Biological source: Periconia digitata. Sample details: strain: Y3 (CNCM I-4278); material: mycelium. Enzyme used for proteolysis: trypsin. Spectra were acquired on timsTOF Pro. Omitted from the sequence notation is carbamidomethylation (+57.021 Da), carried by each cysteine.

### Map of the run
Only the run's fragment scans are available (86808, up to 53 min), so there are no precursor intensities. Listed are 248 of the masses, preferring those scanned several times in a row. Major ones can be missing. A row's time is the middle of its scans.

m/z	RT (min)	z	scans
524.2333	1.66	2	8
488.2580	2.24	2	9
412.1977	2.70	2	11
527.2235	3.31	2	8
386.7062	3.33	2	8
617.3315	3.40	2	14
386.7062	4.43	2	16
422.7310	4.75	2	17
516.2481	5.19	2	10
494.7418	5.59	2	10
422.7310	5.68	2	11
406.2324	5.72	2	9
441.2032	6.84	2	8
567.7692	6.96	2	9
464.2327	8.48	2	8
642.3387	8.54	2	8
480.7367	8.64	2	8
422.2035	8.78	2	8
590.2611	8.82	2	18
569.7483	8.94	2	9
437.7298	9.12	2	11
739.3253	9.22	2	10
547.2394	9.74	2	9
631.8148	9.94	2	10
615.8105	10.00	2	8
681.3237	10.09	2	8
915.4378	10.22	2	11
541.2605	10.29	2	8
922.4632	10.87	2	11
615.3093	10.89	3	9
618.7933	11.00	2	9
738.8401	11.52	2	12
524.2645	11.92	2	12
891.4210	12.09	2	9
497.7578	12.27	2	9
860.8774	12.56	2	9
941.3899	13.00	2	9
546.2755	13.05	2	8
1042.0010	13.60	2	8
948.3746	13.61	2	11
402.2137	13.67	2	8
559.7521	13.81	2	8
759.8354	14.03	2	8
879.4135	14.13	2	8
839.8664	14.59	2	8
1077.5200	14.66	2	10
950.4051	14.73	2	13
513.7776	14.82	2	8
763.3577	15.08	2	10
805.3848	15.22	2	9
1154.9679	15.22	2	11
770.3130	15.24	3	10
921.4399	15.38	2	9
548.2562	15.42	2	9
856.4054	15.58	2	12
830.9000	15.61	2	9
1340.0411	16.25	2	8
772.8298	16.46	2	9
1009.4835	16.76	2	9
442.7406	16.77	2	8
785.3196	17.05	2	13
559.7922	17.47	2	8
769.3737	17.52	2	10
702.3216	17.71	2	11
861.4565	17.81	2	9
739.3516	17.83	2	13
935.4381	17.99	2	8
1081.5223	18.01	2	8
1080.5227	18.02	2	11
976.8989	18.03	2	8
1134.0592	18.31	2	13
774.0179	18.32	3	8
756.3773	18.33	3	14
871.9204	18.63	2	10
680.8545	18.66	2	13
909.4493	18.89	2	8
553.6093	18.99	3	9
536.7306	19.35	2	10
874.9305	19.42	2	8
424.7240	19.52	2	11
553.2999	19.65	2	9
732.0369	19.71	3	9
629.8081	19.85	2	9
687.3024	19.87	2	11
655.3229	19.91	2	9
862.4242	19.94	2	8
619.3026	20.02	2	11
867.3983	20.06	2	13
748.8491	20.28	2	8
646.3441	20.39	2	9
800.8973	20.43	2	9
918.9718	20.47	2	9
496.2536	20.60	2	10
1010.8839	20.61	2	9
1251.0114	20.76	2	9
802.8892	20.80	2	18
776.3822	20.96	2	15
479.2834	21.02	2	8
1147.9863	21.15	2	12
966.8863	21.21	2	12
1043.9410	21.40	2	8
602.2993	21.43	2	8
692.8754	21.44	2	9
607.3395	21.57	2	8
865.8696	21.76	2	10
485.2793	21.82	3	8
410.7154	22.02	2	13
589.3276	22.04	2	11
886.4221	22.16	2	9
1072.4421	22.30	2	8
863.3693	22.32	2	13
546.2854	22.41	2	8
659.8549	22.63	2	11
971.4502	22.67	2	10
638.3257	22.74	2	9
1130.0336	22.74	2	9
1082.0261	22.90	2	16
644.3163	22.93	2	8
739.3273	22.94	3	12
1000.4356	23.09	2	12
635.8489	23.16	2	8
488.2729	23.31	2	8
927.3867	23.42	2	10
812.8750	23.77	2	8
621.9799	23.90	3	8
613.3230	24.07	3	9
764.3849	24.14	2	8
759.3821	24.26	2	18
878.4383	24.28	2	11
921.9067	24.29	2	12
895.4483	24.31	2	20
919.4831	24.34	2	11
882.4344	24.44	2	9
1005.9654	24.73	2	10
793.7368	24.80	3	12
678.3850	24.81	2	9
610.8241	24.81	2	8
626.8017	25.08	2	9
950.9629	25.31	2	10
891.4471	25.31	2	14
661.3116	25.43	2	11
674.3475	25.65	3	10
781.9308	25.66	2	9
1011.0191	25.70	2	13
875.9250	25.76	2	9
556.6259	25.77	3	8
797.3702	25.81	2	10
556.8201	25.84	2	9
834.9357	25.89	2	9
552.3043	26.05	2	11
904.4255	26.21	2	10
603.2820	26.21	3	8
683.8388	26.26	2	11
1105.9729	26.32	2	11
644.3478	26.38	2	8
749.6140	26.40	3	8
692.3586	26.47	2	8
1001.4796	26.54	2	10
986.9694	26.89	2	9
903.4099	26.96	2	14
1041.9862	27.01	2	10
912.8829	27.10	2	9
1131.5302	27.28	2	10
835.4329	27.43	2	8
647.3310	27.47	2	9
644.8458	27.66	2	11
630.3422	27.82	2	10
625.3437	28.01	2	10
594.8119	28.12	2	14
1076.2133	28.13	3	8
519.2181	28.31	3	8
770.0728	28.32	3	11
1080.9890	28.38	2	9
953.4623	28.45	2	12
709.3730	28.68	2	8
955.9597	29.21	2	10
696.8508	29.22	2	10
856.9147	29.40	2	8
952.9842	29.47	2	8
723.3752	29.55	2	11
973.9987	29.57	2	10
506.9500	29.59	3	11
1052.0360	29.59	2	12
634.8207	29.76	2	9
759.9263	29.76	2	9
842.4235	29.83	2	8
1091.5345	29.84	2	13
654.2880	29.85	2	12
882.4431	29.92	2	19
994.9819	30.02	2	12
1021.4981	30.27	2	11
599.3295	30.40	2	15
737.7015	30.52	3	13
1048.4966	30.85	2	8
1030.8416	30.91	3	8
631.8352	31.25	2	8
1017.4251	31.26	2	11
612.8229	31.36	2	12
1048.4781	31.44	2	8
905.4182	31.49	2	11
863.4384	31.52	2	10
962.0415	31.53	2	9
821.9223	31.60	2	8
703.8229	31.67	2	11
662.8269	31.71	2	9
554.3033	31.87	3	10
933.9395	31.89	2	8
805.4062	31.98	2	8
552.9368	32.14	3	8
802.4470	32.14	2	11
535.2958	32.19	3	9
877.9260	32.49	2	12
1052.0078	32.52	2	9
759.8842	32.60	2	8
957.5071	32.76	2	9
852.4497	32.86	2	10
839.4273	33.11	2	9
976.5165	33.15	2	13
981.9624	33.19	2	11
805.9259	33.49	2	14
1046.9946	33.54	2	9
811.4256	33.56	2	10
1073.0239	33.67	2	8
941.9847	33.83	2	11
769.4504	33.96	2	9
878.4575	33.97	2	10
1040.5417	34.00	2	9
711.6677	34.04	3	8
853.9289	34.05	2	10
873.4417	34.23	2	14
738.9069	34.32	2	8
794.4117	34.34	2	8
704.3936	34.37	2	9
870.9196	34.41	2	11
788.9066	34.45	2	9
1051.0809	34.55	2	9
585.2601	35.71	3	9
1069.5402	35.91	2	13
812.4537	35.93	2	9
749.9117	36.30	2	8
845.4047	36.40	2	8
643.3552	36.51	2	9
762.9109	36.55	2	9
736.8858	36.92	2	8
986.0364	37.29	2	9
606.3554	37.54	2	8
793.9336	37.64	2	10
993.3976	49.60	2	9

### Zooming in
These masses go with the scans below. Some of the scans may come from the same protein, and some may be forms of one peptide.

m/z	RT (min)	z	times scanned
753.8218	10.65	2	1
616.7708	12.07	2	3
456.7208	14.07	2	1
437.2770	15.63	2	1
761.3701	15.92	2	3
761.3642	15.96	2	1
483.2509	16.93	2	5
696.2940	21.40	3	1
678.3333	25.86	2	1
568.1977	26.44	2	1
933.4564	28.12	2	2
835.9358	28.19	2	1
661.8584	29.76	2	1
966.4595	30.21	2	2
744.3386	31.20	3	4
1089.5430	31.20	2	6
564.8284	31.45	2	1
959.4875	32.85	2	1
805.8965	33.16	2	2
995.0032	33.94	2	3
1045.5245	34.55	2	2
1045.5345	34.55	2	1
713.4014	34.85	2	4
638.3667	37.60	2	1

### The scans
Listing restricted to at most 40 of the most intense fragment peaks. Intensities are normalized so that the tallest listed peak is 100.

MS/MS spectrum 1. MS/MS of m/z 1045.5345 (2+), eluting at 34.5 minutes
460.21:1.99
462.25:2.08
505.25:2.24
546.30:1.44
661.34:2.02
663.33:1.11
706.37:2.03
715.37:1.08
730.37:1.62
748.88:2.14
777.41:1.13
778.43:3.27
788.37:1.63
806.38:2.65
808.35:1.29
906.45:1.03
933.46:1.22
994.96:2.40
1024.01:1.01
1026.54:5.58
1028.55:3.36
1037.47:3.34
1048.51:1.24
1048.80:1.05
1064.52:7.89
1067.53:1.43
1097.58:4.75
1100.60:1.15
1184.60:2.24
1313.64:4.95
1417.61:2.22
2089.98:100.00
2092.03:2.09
Peak identities:
ion	m/z
y4	462.25
y10	1026.54
y11 +A	1097.58
y12 +S	1184.60
y13 +E	1313.64
b8	777.41
b9 +E	906.45
b11 +SA	1064.52
y10-17(2+)	505.25
Peptide candidates:
1. TAALSSFVESAPPGELADVTK: 90%
Source protein: F-actin-capping protein subunit alpha (PDIGIT_LOCUS5241, A0A9W4U9P4)

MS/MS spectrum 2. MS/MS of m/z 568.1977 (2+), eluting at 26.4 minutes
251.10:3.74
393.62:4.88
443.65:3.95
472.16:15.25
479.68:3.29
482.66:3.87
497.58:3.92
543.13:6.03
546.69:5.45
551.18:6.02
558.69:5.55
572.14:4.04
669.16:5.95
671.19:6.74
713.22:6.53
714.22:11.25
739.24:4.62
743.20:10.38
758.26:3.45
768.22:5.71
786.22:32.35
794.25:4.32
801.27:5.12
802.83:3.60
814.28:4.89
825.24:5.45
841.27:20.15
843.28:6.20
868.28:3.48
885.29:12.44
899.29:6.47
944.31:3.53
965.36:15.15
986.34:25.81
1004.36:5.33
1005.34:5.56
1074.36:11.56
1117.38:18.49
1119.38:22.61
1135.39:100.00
Peak identities: none made
Peptide candidates: no confident match

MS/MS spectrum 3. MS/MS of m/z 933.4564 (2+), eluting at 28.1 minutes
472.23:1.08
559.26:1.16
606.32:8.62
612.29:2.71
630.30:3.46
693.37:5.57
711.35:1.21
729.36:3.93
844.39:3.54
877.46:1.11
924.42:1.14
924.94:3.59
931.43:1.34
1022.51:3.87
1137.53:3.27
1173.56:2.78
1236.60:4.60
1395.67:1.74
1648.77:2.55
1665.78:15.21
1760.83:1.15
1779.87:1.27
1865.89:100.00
Peak identities:
ion	m/z
y5	606.32
y6 +S	693.37
y9 +SEL	1022.51
y10 +D	1137.53
y11 +V	1236.60
y16	1665.78
b5	472.23
b6 +S	559.26
b7 +A	630.30
b8 +V	729.36
b9 +D	844.39
b10 +S	931.43
b12 +EL	1173.56
y16-17	1648.77
y17-18	1760.83
b7-18	612.29
b8-18	711.35
precursor-17(2+)	924.94
precursor	1865.89
Peptide candidates:
1. SIVGDSAVDSELSPAYQK: 90%
Source protein: F-actin-capping protein subunit alpha (PDIGIT_LOCUS5241, A0A9W4U9P4)

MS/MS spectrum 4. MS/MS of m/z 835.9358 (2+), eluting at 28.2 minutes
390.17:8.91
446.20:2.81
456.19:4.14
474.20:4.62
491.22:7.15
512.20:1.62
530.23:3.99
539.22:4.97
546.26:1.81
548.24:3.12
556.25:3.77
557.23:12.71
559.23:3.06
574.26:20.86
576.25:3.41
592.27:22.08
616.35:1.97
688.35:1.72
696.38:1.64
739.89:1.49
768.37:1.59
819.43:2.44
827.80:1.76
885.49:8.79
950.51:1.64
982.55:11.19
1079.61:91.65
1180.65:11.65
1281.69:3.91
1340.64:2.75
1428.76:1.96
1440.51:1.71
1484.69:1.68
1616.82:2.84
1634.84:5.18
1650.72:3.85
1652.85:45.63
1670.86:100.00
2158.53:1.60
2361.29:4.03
Peak identities:
ion	m/z
y9	885.49
y10 +P	982.55
y11 +P	1079.61
y12 +T	1180.65
y13 +T	1281.69
y14 +F	1428.76
b3 +QNF	390.17
b4 +T	491.22
b5 +T	592.27
b13	1340.64
b4-17	474.20
b5-18	574.26
precursor	1670.86
Peptide candidates:
1. QNFTTPPPTADVAALK: 90%
Source protein: Uncharacterized protein (PDIGIT_LOCUS7292, A0A9W4XQX5)

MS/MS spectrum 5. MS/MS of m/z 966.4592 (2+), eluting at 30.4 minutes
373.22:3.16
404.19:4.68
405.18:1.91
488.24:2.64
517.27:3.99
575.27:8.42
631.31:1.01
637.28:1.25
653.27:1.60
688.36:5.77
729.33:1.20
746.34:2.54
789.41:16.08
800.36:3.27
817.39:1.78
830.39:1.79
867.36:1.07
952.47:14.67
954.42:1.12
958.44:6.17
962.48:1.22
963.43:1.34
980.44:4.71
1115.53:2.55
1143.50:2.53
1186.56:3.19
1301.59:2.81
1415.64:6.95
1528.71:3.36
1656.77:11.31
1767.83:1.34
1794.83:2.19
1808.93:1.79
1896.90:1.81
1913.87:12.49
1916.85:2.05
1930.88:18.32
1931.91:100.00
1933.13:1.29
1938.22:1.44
Peak identities:
ion	m/z
y3 +PTR	373.22
y4 +D	488.24
y5 +S	575.27
y6 +L	688.36
y7 +T	789.41
y8 +Y	952.47
y9 +Y	1115.53
y10 +A	1186.56
y11 +D	1301.59
y12 +N	1415.64
y13 +I	1528.71
b3 +FQQ	404.19
b4 +I	517.27
b5 +N	631.31
b6 +D	746.34
b8 +AY	980.44
b9 +Y	1143.50
b7-17	800.36
precursor	1931.91
Peptide candidates:
1. FQQINDAYYTLSDPTR: 99%
Source protein: J domain-containing protein (PDIGIT_LOCUS14927, A0A9W4UV50)

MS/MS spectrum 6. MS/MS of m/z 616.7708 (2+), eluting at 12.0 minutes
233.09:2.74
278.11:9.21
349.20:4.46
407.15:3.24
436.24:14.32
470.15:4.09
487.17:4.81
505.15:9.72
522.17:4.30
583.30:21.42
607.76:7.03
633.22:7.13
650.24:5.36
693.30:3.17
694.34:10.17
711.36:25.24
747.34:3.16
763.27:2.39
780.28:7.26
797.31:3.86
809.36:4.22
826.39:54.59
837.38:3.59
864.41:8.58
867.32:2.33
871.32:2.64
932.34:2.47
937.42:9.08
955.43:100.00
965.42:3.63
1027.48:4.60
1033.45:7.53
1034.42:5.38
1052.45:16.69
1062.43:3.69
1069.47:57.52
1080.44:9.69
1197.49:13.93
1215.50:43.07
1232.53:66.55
Peak identities:
ion	m/z
y3 +TTK	349.20
y4 +S	436.24
y5 +F	583.30
y6 +Q	711.36
y7 +D	826.39
y8 +E	955.43
y9 +N	1069.47
b2 +YN	278.11
b3 +E	407.15
b4 +D	522.17
b5 +Q	650.24
b6 +F	797.31
y6-17	694.34
y7-17	809.36
y8-18	937.42
y9-17	1052.45
b4-17	505.15
b5-17	633.22
b6-17	780.28
b7-17	867.32
precursor-18(2+)	607.76
precursor	1232.53
Peptide candidates:
1. YNEDQFSTTK: 99%
Source protein: F-actin-capping protein subunit alpha (PDIGIT_LOCUS5241, A0A9W4U9P4)

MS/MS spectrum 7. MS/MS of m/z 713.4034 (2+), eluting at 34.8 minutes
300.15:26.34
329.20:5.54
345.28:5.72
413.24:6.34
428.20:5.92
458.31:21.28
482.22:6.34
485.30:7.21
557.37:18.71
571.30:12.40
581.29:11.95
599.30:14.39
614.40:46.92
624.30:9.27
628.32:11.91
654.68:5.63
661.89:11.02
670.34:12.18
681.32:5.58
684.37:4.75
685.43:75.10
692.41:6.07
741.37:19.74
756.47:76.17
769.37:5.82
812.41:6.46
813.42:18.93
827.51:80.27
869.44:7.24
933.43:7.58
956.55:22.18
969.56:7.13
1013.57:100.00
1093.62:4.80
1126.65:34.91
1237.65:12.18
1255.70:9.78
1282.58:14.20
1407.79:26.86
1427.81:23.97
Peak identities:
ion	m/z
y4	458.31
y5 +V	557.37
y6 +G	614.40
y7 +A	685.43
y8 +A	756.47
y9 +A	827.51
y10 +E	956.55
y11 +G	1013.57
y12 +L	1126.65
y13 +E	1255.70
b3 +GIE	300.15
b4 +L	413.24
b6 +GE	599.30
b7 +A	670.34
b8 +A	741.37
b9 +A	812.41
b10 +G	869.44
b6-18	581.29
Peptide candidates:
1. GIELGEAAAGVGLLR: 99%
Source protein: Uncharacterized protein (PDIGIT_LOCUS7292, A0A9W4XQX5)

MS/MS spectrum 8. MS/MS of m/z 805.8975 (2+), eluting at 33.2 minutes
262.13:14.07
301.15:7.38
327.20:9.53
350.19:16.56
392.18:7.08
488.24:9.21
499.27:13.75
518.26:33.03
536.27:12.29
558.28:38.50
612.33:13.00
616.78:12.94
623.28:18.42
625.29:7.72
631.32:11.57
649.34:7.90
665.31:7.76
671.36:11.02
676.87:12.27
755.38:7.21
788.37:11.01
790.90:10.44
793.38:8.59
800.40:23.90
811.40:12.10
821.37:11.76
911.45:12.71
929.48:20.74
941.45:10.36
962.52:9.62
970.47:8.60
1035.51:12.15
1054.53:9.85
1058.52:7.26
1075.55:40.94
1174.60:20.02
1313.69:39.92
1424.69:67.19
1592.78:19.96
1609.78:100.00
Peak identities:
ion	m/z
y2 +DK	262.13
y5 +PQA	558.28
y6 +L	671.36
y7 +E	800.40
y9 +FQ	1075.55
y10 +V	1174.60
y11(2+) +S	631.32
y12 +Y	1424.69
b5	536.27
b7 +FQ	811.40
y8-17	911.45
y9-17	1058.52
b5-18	518.26
b6-18	665.31
b7-18	793.38
b9-18	1035.51
Peptide candidates:
1. SVYSVFQELPQADK: 99%
Source protein: J domain-containing protein (PDIGIT_LOCUS14927, A0A9W4UV50)

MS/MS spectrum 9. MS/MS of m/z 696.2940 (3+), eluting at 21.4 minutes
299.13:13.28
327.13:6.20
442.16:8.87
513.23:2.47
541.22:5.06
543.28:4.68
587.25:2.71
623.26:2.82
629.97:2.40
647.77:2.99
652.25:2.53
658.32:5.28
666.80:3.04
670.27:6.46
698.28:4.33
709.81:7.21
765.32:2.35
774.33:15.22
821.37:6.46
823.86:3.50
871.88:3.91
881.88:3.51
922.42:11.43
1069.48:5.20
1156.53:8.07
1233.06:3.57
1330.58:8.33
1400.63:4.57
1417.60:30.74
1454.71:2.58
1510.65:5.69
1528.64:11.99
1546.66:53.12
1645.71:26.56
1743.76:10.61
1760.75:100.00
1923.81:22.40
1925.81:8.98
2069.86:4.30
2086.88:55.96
Peak identities:
ion	m/z
y5	543.28
y7 +YD	821.37
y8 +T	922.42
y9 +F	1069.48
y10 +S	1156.53
y12 +SS	1330.58
y13 +S	1417.60
y14 +E	1546.66
y15 +V	1645.71
y16 +D	1760.75
y17 +Y	1923.81
b2 +YY	327.13
b3 +D	442.16
b4 +V	541.22
b5 +E	670.27
y14-18	1528.64
y14-17(2+)	765.32
y16-18(2+)	871.88
b5-18	652.25
a2	299.13
a4	513.23
precursor	2086.88
Peptide candidates:
1. YYDVESSSSFTYDHTTGK: 99%
Source protein: F-actin-capping protein subunit alpha (PDIGIT_LOCUS5241, A0A9W4U9P4)

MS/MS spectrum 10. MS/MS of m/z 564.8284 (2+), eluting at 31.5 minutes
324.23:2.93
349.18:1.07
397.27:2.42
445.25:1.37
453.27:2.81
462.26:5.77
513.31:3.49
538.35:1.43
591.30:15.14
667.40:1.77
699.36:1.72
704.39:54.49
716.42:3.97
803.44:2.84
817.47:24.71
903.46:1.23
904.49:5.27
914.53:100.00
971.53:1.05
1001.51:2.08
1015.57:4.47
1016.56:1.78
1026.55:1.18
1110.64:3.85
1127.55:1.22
Peak identities:
ion	m/z
y3 +SSR	349.18
y4 +L	462.26
y5 +E	591.30
y6 +L	704.39
y7 +L	817.47
y8 +P	914.53
y9 +T	1015.57
b5	538.35
b6 +E	667.40
internal PLL	324.23
internal PLLE	453.27
Peptide candidates:
1. LTPLLELSSR: 99%
Source protein: Uncharacterized protein (PDIGIT_LOCUS7292, A0A9W4XQX5)

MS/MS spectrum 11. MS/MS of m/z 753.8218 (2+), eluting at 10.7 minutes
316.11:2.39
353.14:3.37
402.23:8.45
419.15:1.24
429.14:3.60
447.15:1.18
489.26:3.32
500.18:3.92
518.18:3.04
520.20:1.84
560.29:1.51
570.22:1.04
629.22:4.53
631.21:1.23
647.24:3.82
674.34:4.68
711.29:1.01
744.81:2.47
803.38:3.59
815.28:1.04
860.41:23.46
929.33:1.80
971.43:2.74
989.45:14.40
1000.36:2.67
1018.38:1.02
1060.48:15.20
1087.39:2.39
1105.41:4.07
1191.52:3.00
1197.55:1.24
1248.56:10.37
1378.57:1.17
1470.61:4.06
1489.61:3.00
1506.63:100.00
Peak identities:
ion	m/z
y4	402.23
y5 +S	489.26
y6 +A	560.29
y7 +N	674.34
y8 +E	803.38
y9 +G	860.41
y10 +E	989.45
y11 +A	1060.48
y12 +M	1191.52
y13 +G	1248.56
b3 +EEG	316.11
b4 +M	447.15
b5 +A	518.18
b6 +E	647.24
b10	1018.38
b11 +S	1105.41
y10-18	971.43
b4-18	429.14
b5-18	500.18
b6-18	629.22
b8-18	815.28
b9-18	929.33
b10-18	1000.36
b11-18	1087.39
a4	419.15
precursor-18(2+)	744.81
precursor	1506.63
Peptide candidates:
1. EEGMAEGENASPTGK: 99%
Source protein: J domain-containing protein (PDIGIT_LOCUS14927, A0A9W4UV50)

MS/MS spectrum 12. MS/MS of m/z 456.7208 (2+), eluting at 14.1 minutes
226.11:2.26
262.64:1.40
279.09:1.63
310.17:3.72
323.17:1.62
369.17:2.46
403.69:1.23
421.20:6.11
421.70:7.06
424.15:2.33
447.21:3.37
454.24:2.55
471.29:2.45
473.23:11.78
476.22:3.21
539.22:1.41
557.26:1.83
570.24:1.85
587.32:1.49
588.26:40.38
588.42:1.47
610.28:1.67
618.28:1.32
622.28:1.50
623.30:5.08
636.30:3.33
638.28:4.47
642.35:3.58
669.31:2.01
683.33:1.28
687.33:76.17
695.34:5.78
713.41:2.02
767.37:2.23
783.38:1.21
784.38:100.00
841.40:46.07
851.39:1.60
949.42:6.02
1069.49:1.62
Peak identities:
ion	m/z
y2 +YK	310.17
y3 +Y	473.23
y4 +D	588.26
y5 +V	687.33
y6 +P	784.38
y7 +G	841.40
y7(2+)	421.20
y4-18	570.24
y5-18	669.31
internal DY	279.09
Peptide candidates:
1. AGPVDYYK: 99%
Source protein: J domain-containing protein (PDIGIT_LOCUS14927, A0A9W4UV50)

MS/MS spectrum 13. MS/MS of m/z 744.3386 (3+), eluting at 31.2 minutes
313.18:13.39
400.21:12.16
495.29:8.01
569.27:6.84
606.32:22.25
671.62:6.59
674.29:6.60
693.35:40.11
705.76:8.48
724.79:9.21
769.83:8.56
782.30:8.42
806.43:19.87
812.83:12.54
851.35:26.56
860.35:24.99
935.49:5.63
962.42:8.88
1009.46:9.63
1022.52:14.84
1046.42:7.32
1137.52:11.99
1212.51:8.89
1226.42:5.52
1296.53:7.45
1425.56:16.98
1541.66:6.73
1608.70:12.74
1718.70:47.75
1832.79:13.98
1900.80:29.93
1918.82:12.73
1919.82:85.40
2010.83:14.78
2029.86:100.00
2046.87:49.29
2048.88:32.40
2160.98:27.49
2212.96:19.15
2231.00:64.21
Compared with scan 3, this peptide measures about 365.10 Da heavier. Recurring here: that scan's y5, y6, y9 and y10. Moved by the same mass: that scan's b10 to 1296.53 (b13 here).
Peak identities:
ion	m/z
y5	606.32
y6 +S	693.35
y7 +L	806.43
y8 +E	935.49
y9 +S	1022.52
y10 +D	1137.52
y10(2+)	569.27
y16	1718.70
y18 +SI	1918.82
y19 +Q	2046.87
b3 +AIQ	313.18
b4 +S	400.21
b13	1296.53
b14 +E	1425.56
y16-17(2+)	851.35
y18-18	1900.80
y19-17	2029.86
b5-18	495.29
precursor	2231.00
Peptide candidates:
1. AIQSIVGDSAVDSELSPAYQK + an iron(III) ion in place of three protons (+52.911 Da) (site open): 90%
Source protein: F-actin-capping protein subunit alpha (PDIGIT_LOCUS5241, A0A9W4U9P4)

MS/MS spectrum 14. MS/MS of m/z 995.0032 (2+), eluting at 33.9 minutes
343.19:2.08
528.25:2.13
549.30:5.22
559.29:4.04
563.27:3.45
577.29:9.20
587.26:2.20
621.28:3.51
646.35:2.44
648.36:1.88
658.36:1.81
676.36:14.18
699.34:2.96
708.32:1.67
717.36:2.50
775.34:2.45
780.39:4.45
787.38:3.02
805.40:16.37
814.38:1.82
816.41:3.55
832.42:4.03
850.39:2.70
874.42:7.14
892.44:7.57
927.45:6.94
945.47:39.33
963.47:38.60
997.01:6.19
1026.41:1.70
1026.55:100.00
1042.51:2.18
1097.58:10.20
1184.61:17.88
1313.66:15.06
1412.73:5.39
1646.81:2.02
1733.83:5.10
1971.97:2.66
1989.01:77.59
Against scan 1, this peptide measures about 101.06 Da lighter. The peaks in common include scan 1's y10, y11, y12 and y13. Moved by the same mass: scan 1's b8 to 676.36 (b7 here), b9 to 805.40 (b8 here), b11 to 963.47 (b10 here).
Peak identities:
ion	m/z
y8	832.42
y10 +PP	1026.55
y11 +A	1097.58
y11(2+)	549.30
y12 +S	1184.61
y13 +E	1313.66
y14 +V	1412.73
y15(2+) +F	780.39
y16 +S	1646.81
y17 +S	1733.83
b4	343.19
b6 +SF	577.29
b7 +V	676.36
b8 +E	805.40
b9 +S	892.44
b10 +A	963.47
b6-18	559.29
b7-18	658.36
b8-18	787.38
b9-18	874.42
b10-18	945.47
b11-18	1042.51
a7	648.36
precursor	1989.01
Peptide candidates:
1. AALSSFVESAPPGELADVTK: 90%
Source protein: F-actin-capping protein subunit alpha (PDIGIT_LOCUS5241, A0A9W4U9P4)

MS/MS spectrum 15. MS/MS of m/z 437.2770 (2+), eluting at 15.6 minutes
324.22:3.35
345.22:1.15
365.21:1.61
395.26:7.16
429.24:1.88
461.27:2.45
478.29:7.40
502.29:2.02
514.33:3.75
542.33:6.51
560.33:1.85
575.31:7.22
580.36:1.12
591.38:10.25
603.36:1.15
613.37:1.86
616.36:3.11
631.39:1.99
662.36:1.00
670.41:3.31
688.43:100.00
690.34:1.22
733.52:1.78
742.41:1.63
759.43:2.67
Peak identities:
ion	m/z
y3 +AFK	365.21
y4 +L	478.29
y5 +L	591.38
y6 +P	688.43
y4-17	461.27
Peptide candidates:
1. GKPLLAFK: 95%
Source protein: Uncharacterized protein (PDIGIT_LOCUS7292, A0A9W4XQX5)

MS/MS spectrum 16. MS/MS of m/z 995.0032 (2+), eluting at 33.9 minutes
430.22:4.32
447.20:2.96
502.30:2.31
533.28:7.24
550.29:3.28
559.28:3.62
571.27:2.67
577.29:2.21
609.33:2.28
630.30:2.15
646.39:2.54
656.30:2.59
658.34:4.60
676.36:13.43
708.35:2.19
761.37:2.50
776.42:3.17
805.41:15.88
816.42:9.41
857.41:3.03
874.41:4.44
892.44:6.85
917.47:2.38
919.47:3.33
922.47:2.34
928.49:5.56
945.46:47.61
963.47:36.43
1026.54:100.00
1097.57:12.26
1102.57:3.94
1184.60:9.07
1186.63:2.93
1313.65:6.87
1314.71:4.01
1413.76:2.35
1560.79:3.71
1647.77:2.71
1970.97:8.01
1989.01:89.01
Same precursor as scan 14 and at about the same time. Recurring here: that scan's b7, b8, b9, b10, y10, y11, y12 and y13.
Peak identities:
ion	m/z
y5	533.28
y10	1026.54
y11 +A	1097.57
y12 +S	1184.60
y13 +E	1313.65
b5	430.22
b6 +F	577.29
b7 +V	676.36
b8 +E	805.41
b9 +S	892.44
b10 +A	963.47
b6-18	559.28
b7-18	658.34
b9-18	874.41
b10-18	945.46
precursor	1989.01
Peptide candidates:
1. AALSSFVESAPPGELADVTK: 90%
Source protein: F-actin-capping protein subunit alpha (PDIGIT_LOCUS5241, A0A9W4U9P4)

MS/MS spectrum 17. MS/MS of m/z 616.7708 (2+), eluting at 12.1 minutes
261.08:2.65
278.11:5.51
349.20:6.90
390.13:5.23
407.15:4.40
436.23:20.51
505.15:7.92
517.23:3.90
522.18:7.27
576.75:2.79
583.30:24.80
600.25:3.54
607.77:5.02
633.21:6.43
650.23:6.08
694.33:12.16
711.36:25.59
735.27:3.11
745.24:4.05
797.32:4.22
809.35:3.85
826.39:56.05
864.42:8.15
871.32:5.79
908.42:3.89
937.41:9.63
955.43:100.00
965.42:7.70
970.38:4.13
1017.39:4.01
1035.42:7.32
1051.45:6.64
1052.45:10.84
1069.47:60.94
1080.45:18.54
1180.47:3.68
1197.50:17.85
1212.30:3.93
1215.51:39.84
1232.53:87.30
The same precursor as scan 6 and at about the same time. Shared peaks include that scan's b6, y3, y4, y5, y6, y7, y8 and y9.
Peak identities:
ion	m/z
y3 +TTK	349.20
y4 +S	436.23
y5 +F	583.30
y6 +Q	711.36
y7 +D	826.39
y8 +E	955.43
y9 +N	1069.47
b2 +YN	278.11
b3 +E	407.15
b4 +D	522.18
b5 +Q	650.23
b6 +F	797.32
y6-17	694.33
y7-17	809.35
y8-18	937.41
y9-18	1051.45
y9-17	1052.45
b2-17	261.08
b3-17	390.13
b4-17	505.15
b5-17	633.21
precursor-18(2+)	607.77
precursor	1232.53
Peptide candidates:
1. YNEDQFSTTK: 99%
Source protein: F-actin-capping protein subunit alpha (PDIGIT_LOCUS5241, A0A9W4U9P4)

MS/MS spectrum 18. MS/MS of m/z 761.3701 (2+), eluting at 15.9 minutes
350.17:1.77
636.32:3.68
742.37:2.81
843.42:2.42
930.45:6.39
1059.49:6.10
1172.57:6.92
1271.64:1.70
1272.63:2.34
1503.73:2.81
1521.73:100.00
Peak identities:
ion	m/z
y6	742.37
y7 +T	843.42
y8 +S	930.45
y9 +E	1059.49
y10 +L	1172.57
y11 +V	1271.64
y11(2+)	636.32
b3 +SYV	350.17
precursor	1521.73
Peptide candidates:
1. SYVLESTHEDTIK: 99%
Source protein: F-actin-capping protein subunit alpha (PDIGIT_LOCUS5241, A0A9W4U9P4)

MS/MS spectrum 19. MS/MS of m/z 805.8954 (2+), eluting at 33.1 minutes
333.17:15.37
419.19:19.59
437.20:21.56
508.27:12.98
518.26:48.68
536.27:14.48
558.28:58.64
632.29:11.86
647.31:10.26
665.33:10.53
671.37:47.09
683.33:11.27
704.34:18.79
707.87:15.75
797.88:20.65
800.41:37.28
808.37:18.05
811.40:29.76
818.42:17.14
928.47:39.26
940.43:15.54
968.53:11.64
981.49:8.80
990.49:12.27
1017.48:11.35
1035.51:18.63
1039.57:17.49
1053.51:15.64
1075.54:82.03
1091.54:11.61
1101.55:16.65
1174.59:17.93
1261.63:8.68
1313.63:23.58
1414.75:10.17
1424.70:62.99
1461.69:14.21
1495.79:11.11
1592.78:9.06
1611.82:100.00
Same precursor as scan 8 and at about the same time. Recurring here: scan 8's b5, b7, y5, y6, y7, y9, y10 and y12.
Peak identities:
ion	m/z
y3 +ADK	333.17
y5 +PQ	558.28
y6 +L	671.37
y7 +E	800.41
y8 +Q	928.47
y9 +F	1075.54
y10 +V	1174.59
y11 +S	1261.63
y12 +Y	1424.70
b4	437.20
b5 +V	536.27
b6 +F	683.33
b7 +Q	811.40
b8 +E	940.43
b9 +L	1053.51
y12-17(2+)	704.34
b4-18	419.19
b5-18	518.26
b6-18	665.33
b9-18	1035.51
a5	508.27
Peptide candidates:
1. SVYSVFQELPQADK: 99%
Source protein: J domain-containing protein (PDIGIT_LOCUS14927, A0A9W4UV50)

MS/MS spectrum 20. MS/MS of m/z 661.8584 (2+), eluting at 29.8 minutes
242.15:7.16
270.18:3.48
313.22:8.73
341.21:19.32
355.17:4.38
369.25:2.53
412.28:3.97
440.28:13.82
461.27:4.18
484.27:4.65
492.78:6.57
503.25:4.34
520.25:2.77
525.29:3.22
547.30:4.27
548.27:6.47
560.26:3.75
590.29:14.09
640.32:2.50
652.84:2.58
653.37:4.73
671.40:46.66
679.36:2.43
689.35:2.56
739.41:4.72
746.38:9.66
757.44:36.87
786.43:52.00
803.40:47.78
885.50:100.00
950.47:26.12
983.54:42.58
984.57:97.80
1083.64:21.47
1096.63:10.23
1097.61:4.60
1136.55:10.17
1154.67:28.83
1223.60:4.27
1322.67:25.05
Peak identities:
ion	m/z
y7	757.44
y9 +PE	983.54
y10 +L	1096.63
b5-18	548.27
Peptide candidates:
1. EPLPEPIAESIK: 65%
Source protein: Uncharacterized protein (PDIGIT_LOCUS7292, A0A9W4XQX5), if the peptide is right

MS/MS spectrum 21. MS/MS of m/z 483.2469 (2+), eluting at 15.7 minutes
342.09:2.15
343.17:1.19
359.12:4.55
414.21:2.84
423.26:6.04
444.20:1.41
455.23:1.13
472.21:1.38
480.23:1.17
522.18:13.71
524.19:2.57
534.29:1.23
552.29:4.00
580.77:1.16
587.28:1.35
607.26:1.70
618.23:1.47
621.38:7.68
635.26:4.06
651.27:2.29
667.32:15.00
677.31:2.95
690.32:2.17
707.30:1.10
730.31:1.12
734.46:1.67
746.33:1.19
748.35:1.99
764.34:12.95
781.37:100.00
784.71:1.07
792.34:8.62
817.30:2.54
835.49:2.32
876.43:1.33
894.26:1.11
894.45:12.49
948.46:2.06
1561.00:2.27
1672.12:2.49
Peak identities:
ion	m/z
y3 +YIK	423.26
y4 +E	552.29
y5 +D	667.32
y6 +N	781.37
y7 +L	894.45
y4-18	534.29
y6-17	764.34
y7-18	876.43
internal NDE	359.12
internal NDEY	522.18
Peptide candidates:
1. ALNDEYIK: 99%
Source protein: Uncharacterized protein (PDIGIT_LOCUS7292, A0A9W4XQX5)

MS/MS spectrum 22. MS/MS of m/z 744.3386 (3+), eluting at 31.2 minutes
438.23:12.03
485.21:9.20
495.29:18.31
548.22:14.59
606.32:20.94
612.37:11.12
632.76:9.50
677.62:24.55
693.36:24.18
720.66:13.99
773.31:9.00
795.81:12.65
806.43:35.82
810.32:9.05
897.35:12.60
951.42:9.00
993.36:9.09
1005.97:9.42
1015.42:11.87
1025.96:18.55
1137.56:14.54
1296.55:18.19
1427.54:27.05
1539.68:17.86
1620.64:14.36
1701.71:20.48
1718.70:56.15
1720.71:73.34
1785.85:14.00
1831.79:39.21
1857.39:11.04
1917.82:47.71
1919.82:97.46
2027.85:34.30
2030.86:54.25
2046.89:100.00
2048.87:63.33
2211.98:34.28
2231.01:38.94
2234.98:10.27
Peak identities:
ion	m/z
y5	606.32
y6 +S	693.36
y7 +L	806.43
y15(2+)	810.32
y16 +V	1718.70
y17 +I	1831.79
y19 +QS	2046.89
y20(3+) +I	720.66
b6	612.37
b13	1296.55
y14-17(2+)	773.31
y16-17	1701.71
y18-17(2+)	951.42
y19-17(2+)	1015.42
b5-18	495.29
precursor	2231.01
Peptide candidates:
1. AIQSIVGDSAVDSELSPAYQK plus an iron(III) ion in place of three protons (+52.911 Da), site not determined: 40%
Source protein: F-actin-capping protein subunit alpha (PDIGIT_LOCUS5241, A0A9W4U9P4), if the peptide is right

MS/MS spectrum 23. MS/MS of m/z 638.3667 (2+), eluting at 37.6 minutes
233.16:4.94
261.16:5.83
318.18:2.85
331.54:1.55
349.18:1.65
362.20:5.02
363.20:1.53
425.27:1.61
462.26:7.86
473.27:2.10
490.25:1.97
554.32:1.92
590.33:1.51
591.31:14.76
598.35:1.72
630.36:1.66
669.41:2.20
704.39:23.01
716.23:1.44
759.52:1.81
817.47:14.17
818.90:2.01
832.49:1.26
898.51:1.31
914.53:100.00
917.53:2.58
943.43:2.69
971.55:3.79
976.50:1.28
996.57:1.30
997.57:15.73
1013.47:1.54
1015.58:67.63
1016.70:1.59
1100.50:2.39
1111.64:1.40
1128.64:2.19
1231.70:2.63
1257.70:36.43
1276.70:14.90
Against scan 10, this peptide measures about 147.08 Da heavier. Shared peaks include scan 10's y3, y4, y5, y6, y7, y8 and y9.
Peak identities:
ion	m/z
y3 +SSR	349.18
y4 +L	462.26
y5 +E	591.31
y6 +L	704.39
y7 +L	817.47
y8 +P	914.53
y9 +T	1015.58
y10 +L	1128.64
b2 +FL	261.16
b3 +T	362.20
y9-18	997.57
y10-17	1111.64
b9-18	996.57
a2	233.16
internal LTPL	425.27
Peptide candidates:
1. FLTPLLELSSR: 99%
Source protein: Uncharacterized protein (PDIGIT_LOCUS7292, A0A9W4XQX5)

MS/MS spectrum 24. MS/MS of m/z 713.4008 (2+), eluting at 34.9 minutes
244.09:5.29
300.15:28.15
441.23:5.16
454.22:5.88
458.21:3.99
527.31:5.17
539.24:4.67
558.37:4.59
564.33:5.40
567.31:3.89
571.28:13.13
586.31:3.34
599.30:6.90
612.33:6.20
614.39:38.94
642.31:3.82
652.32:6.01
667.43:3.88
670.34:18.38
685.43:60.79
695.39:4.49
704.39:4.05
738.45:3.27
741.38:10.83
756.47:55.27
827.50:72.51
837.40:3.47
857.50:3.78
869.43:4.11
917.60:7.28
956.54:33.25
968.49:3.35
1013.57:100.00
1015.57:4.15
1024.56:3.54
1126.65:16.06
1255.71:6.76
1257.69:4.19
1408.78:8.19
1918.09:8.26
The same precursor as scan 7 and at about the same time. Shared peaks include that scan's y6, y7, y8, y9, y10, y11, y12 and y13.
Peak identities:
ion	m/z
y6	614.39
y7 +A	685.43
y8 +A	756.47
y9 +A	827.50
y10 +E	956.54
y11 +G	1013.57
y12 +L	1126.65
y13 +E	1255.71
b3 +GIE	300.15
b6 +LGE	599.30
b7 +A	670.34
b8 +A	741.38
b10 +AG	869.43
b11 +V	968.49
b7-18	652.32
precursor-18(2+)	704.39
Peptide candidates:
1. GIELGEAAAGVGLLR: 99%
Source protein: Uncharacterized protein (PDIGIT_LOCUS7292, A0A9W4XQX5)

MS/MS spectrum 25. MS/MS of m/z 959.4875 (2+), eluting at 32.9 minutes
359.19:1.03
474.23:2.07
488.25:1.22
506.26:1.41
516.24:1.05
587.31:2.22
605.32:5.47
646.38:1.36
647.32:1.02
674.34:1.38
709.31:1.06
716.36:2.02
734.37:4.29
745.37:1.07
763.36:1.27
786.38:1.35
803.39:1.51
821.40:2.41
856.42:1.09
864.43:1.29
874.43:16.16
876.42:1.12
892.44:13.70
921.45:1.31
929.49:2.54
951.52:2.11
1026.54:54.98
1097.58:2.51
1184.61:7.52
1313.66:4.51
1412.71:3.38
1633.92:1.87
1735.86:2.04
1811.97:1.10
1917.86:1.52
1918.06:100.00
Compared with scan 14, the neutral mass is about 71.03 Da lighter. The peaks in common include scan 14's y10, y11, y12, y13 and y14. Moved by the same mass: scan 14's b6 to 506.26 (b5 here), b7 to 605.32 (b6 here), b8 to 734.37 (b7 here), b9 to 821.40 (b8 here), b10 to 892.44 (b9 here).
Peak identities:
ion	m/z
y6	646.38
y9 +PGE	929.49
y10 +P	1026.54
y11 +A	1097.58
y12 +S	1184.61
y13 +E	1313.66
y14 +V	1412.71
b4	359.19
b5 +F	506.26
b6 +V	605.32
b7 +E	734.37
b8 +S	821.40
b9 +A	892.44
b5-18	488.25
b6-18	587.31
b7-18	716.36
b8-18	803.39
b9-18	874.43
Peptide candidates:
1. ALSSFVESAPPGELADVTK: 90%
Source protein: F-actin-capping protein subunit alpha (PDIGIT_LOCUS5241, A0A9W4U9P4)

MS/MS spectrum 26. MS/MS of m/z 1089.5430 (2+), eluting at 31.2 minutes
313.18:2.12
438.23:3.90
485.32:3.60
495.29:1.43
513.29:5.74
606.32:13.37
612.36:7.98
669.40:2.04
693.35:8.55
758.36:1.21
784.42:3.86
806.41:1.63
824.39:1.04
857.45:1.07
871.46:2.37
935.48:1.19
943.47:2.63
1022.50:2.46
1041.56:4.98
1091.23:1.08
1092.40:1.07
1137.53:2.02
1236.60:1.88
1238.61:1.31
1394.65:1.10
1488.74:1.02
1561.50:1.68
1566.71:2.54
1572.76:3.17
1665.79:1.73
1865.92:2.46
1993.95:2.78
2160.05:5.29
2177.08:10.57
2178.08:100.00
Compared with scan 13, this peptide measures about 52.92 Da lighter. Recurring here: that scan's b3, y5, y6, y8, y9 and y10. Moved by the same mass: scan 13's y16 to 1665.79, y18 to 1865.92, y19 to 1993.95.
Peak identities:
ion	m/z
y3 +YQK	438.23
y5 +PA	606.32
y6 +S	693.35
y8 +EL	935.48
y9 +S	1022.50
y10 +D	1137.53
y11 +V	1236.60
y13 +SA	1394.65
y15 +GD	1566.71
y16 +V	1665.79
y18 +SI	1865.92
y19 +Q	1993.95
b3 +AIQ	313.18
b5 +SI	513.29
b6 +V	612.36
b7 +G	669.40
b8 +D	784.42
b9 +S	871.46
b11 +AV	1041.56
b16	1572.76
y16-18(2+)	824.39
b5-18	495.29
precursor	2178.08
Peptide candidates:
1. AIQSIVGDSAVDSELSPAYQK: 99%
Source protein: F-actin-capping protein subunit alpha (PDIGIT_LOCUS5241, A0A9W4U9P4)

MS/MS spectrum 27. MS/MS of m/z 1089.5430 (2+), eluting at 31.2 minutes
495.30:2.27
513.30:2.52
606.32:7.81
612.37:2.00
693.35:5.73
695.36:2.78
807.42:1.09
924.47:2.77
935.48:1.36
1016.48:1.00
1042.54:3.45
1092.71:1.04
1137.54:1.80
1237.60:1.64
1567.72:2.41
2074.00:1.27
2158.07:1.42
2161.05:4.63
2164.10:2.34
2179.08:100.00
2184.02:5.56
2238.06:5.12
The same precursor as scan 26 and at about the same time. Shared peaks include that scan's b5, b6, y5, y6, y8 and y10.
Peak identities:
ion	m/z
y5	606.32
y6 +S	693.35
y8 +EL	935.48
y10 +DS	1137.54
b5	513.30
b6 +V	612.37
b5-18	495.30
b10-18	924.47
Peptide candidates:
1. AIQSIVGDSAVDSELSPAYQK: 90%
Source protein: F-actin-capping protein subunit alpha (PDIGIT_LOCUS5241, A0A9W4U9P4)

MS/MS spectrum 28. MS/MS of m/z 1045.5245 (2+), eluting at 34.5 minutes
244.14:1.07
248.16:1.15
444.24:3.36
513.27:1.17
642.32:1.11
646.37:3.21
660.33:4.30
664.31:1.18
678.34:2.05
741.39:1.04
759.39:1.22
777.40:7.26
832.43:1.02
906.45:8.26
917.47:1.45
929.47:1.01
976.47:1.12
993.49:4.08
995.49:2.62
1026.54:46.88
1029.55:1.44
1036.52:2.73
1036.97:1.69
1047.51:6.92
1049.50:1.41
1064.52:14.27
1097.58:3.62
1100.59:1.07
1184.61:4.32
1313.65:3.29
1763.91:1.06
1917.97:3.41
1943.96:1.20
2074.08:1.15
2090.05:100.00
The same precursor as scan 1 and at about the same time. The peaks in common include that scan's b8, b9, b11, y10, y11, y12 and y13.
Peak identities:
ion	m/z
y2 +TK	248.16
y6	646.37
y8 +GE	832.43
y10 +PP	1026.54
y11 +A	1097.58
y12 +S	1184.61
y13 +E	1313.65
y19	1917.97
b7	678.34
b8 +V	777.40
b9 +E	906.45
b10 +S	993.49
b11 +A	1064.52
b20	1943.96
b6-18	513.27
b7-18	660.33
precursor-18(2+)	1036.52
precursor	2090.05
Peptide candidates:
1. TAALSSFVESAPPGELADVTK: 99%
Source protein: F-actin-capping protein subunit alpha (PDIGIT_LOCUS5241, A0A9W4U9P4)

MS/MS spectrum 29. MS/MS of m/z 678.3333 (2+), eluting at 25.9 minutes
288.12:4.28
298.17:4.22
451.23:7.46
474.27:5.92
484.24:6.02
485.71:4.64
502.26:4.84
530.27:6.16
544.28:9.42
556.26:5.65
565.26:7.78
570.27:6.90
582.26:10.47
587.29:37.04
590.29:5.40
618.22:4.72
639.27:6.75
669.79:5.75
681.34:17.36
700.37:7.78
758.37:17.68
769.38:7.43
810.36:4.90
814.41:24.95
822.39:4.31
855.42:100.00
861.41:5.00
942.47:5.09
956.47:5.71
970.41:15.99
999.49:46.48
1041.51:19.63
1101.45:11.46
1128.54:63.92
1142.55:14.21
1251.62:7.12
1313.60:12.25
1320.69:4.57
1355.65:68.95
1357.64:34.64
Peak identities:
ion	m/z
y4	530.27
y5 +G	587.29
y6 +L	700.37
y7 +N	814.41
y8 +Q	942.47
y9 +G	999.49
y10 +E	1128.54
b7	769.38
y5-17	570.27
y10-17(2+)	556.26
b6-17	639.27
Peptide candidates:
1. NIEGQNLGFQVH: 99%
Source protein: Uncharacterized protein (PDIGIT_LOCUS7292, A0A9W4XQX5)

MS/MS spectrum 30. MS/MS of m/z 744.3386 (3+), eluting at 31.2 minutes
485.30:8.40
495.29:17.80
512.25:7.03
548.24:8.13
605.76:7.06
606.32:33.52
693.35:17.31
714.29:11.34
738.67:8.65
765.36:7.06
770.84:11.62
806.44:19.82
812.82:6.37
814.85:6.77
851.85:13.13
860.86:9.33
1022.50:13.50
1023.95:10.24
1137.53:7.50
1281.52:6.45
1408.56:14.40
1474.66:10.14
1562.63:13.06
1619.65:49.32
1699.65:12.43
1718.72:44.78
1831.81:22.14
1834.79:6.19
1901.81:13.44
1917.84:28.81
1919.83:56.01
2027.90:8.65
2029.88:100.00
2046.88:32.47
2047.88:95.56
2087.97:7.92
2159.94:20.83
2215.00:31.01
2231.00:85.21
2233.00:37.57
Same precursor as scan 13 and at about the same time. The peaks in common include scan 13's y5, y6, y7, y9, y10, y16 and y19.
Peak identities:
ion	m/z
y5	606.32
y6 +S	693.35
y7 +L	806.44
y9 +SE	1022.50
y10 +D	1137.53
y14	1562.63
y15 +G	1619.65
y16 +V	1718.72
y17 +I	1831.81
y19 +QS	2046.88
y19(2+)	1023.95
y20 +I	2159.94
y18-17	1901.81
y19-17	2029.88
b5-18	495.29
b14-17	1408.56
precursor-17(3+)	738.67
precursor	2231.00
Peptide candidates:
1. AIQSIVGDSAVDSELSPAYQK + an iron(III) ion in place of three protons (+52.911 Da) (site open): 90%
Source protein: F-actin-capping protein subunit alpha (PDIGIT_LOCUS5241, A0A9W4U9P4)

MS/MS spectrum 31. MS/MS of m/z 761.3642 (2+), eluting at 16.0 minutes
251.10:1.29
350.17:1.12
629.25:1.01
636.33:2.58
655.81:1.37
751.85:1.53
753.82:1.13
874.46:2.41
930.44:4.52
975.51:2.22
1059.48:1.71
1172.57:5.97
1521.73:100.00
Same precursor as scan 18 and at about the same time. Recurring here: scan 18's b3, y8, y9, y10 and y11(2+).
Peak identities:
ion	m/z
y8	930.44
y9 +E	1059.48
y10 +L	1172.57
y11(2+) +V	636.33
b2 +SY	251.10
b3 +V	350.17
precursor	1521.73
Peptide candidates:
1. SYVLESTHEDTIK: 90%
Source protein: F-actin-capping protein subunit alpha (PDIGIT_LOCUS5241, A0A9W4U9P4)

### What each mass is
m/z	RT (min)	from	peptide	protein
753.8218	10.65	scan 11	EEGMAEGENASPTGK	J domain-containing protein (A0A9W4UV50)
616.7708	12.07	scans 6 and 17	YNEDQFSTTK	F-actin-capping protein subunit alpha (A0A9W4U9P4)
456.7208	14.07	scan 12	AGPVDYYK	J domain-containing protein (A0A9W4UV50)
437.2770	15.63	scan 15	GKPLLAFK	Uncharacterized protein (A0A9W4XQX5)
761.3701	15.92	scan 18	SYVLESTHEDTIK	F-actin-capping protein subunit alpha (A0A9W4U9P4)
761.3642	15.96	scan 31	SYVLESTHEDTIK	F-actin-capping protein subunit alpha (A0A9W4U9P4)
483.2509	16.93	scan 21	ALNDEYIK	Uncharacterized protein (A0A9W4XQX5)
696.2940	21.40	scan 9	YYDVESSSSFTYDHTTGK	F-actin-capping protein subunit alpha (A0A9W4U9P4)
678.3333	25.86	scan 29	NIEGQNLGFQVH	Uncharacterized protein (A0A9W4XQX5)
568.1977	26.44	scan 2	no label	-
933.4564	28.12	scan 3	SIVGDSAVDSELSPAYQK	F-actin-capping protein subunit alpha (A0A9W4U9P4)
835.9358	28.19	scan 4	QNFTTPPPTADVAALK	Uncharacterized protein (A0A9W4XQX5)
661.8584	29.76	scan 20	EPLPEPIAESIK (uncertain)	Uncharacterized protein (A0A9W4XQX5), if the peptide is right
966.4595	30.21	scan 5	FQQINDAYYTLSDPTR	J domain-containing protein (A0A9W4UV50)
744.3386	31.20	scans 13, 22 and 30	AIQSIVGDSAVDSELSPAYQK with an iron(III) ion in place of three protons (+52.911 Da) (unlocalised)	F-actin-capping protein subunit alpha (A0A9W4U9P4)
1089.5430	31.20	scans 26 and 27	AIQSIVGDSAVDSELSPAYQK	F-actin-capping protein subunit alpha (A0A9W4U9P4)
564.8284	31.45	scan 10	LTPLLELSSR	Uncharacterized protein (A0A9W4XQX5)
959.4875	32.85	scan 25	ALSSFVESAPPGELADVTK	F-actin-capping protein subunit alpha (A0A9W4U9P4)
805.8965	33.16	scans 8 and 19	SVYSVFQELPQADK	J domain-containing protein (A0A9W4UV50)
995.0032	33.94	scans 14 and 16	AALSSFVESAPPGELADVTK	F-actin-capping protein subunit alpha (A0A9W4U9P4)
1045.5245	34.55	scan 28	TAALSSFVESAPPGELADVTK	F-actin-capping protein subunit alpha (A0A9W4U9P4)
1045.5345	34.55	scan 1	TAALSSFVESAPPGELADVTK	F-actin-capping protein subunit alpha (A0A9W4U9P4)
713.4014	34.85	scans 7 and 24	GIELGEAAAGVGLLR	Uncharacterized protein (A0A9W4XQX5)
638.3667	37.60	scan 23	FLTPLLELSSR	Uncharacterized protein (A0A9W4XQX5)

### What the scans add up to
- Scans 1, 3, 6, 9, 13, 14, 16, 17, 18, 25, 26, 27, 28, 30 and 31: 8 peptides of F-actin-capping protein subunit alpha (PDIGIT_LOCUS5241, A0A9W4U9P4). These scans cover residues 4-55, 76-93 and 99-111 of its 272 residues. Scan 22 may belong here too.
- Scans 4, 7, 10, 15, 21, 23, 24 and 29: 7 peptides of Uncharacterized protein (PDIGIT_LOCUS7292, A0A9W4XQX5). These scans cover residues 657-679, 683-690, 733-756 and 795-809 of its 837 residues. Scan 20 may belong here too.
- Scans 5, 8, 11, 12 and 19: 4 peptides of J domain-containing protein (PDIGIT_LOCUS14927, A0A9W4UV50). These scans cover residues 2-9, 52-67, 140-154 and 197-210 of its 228 residues.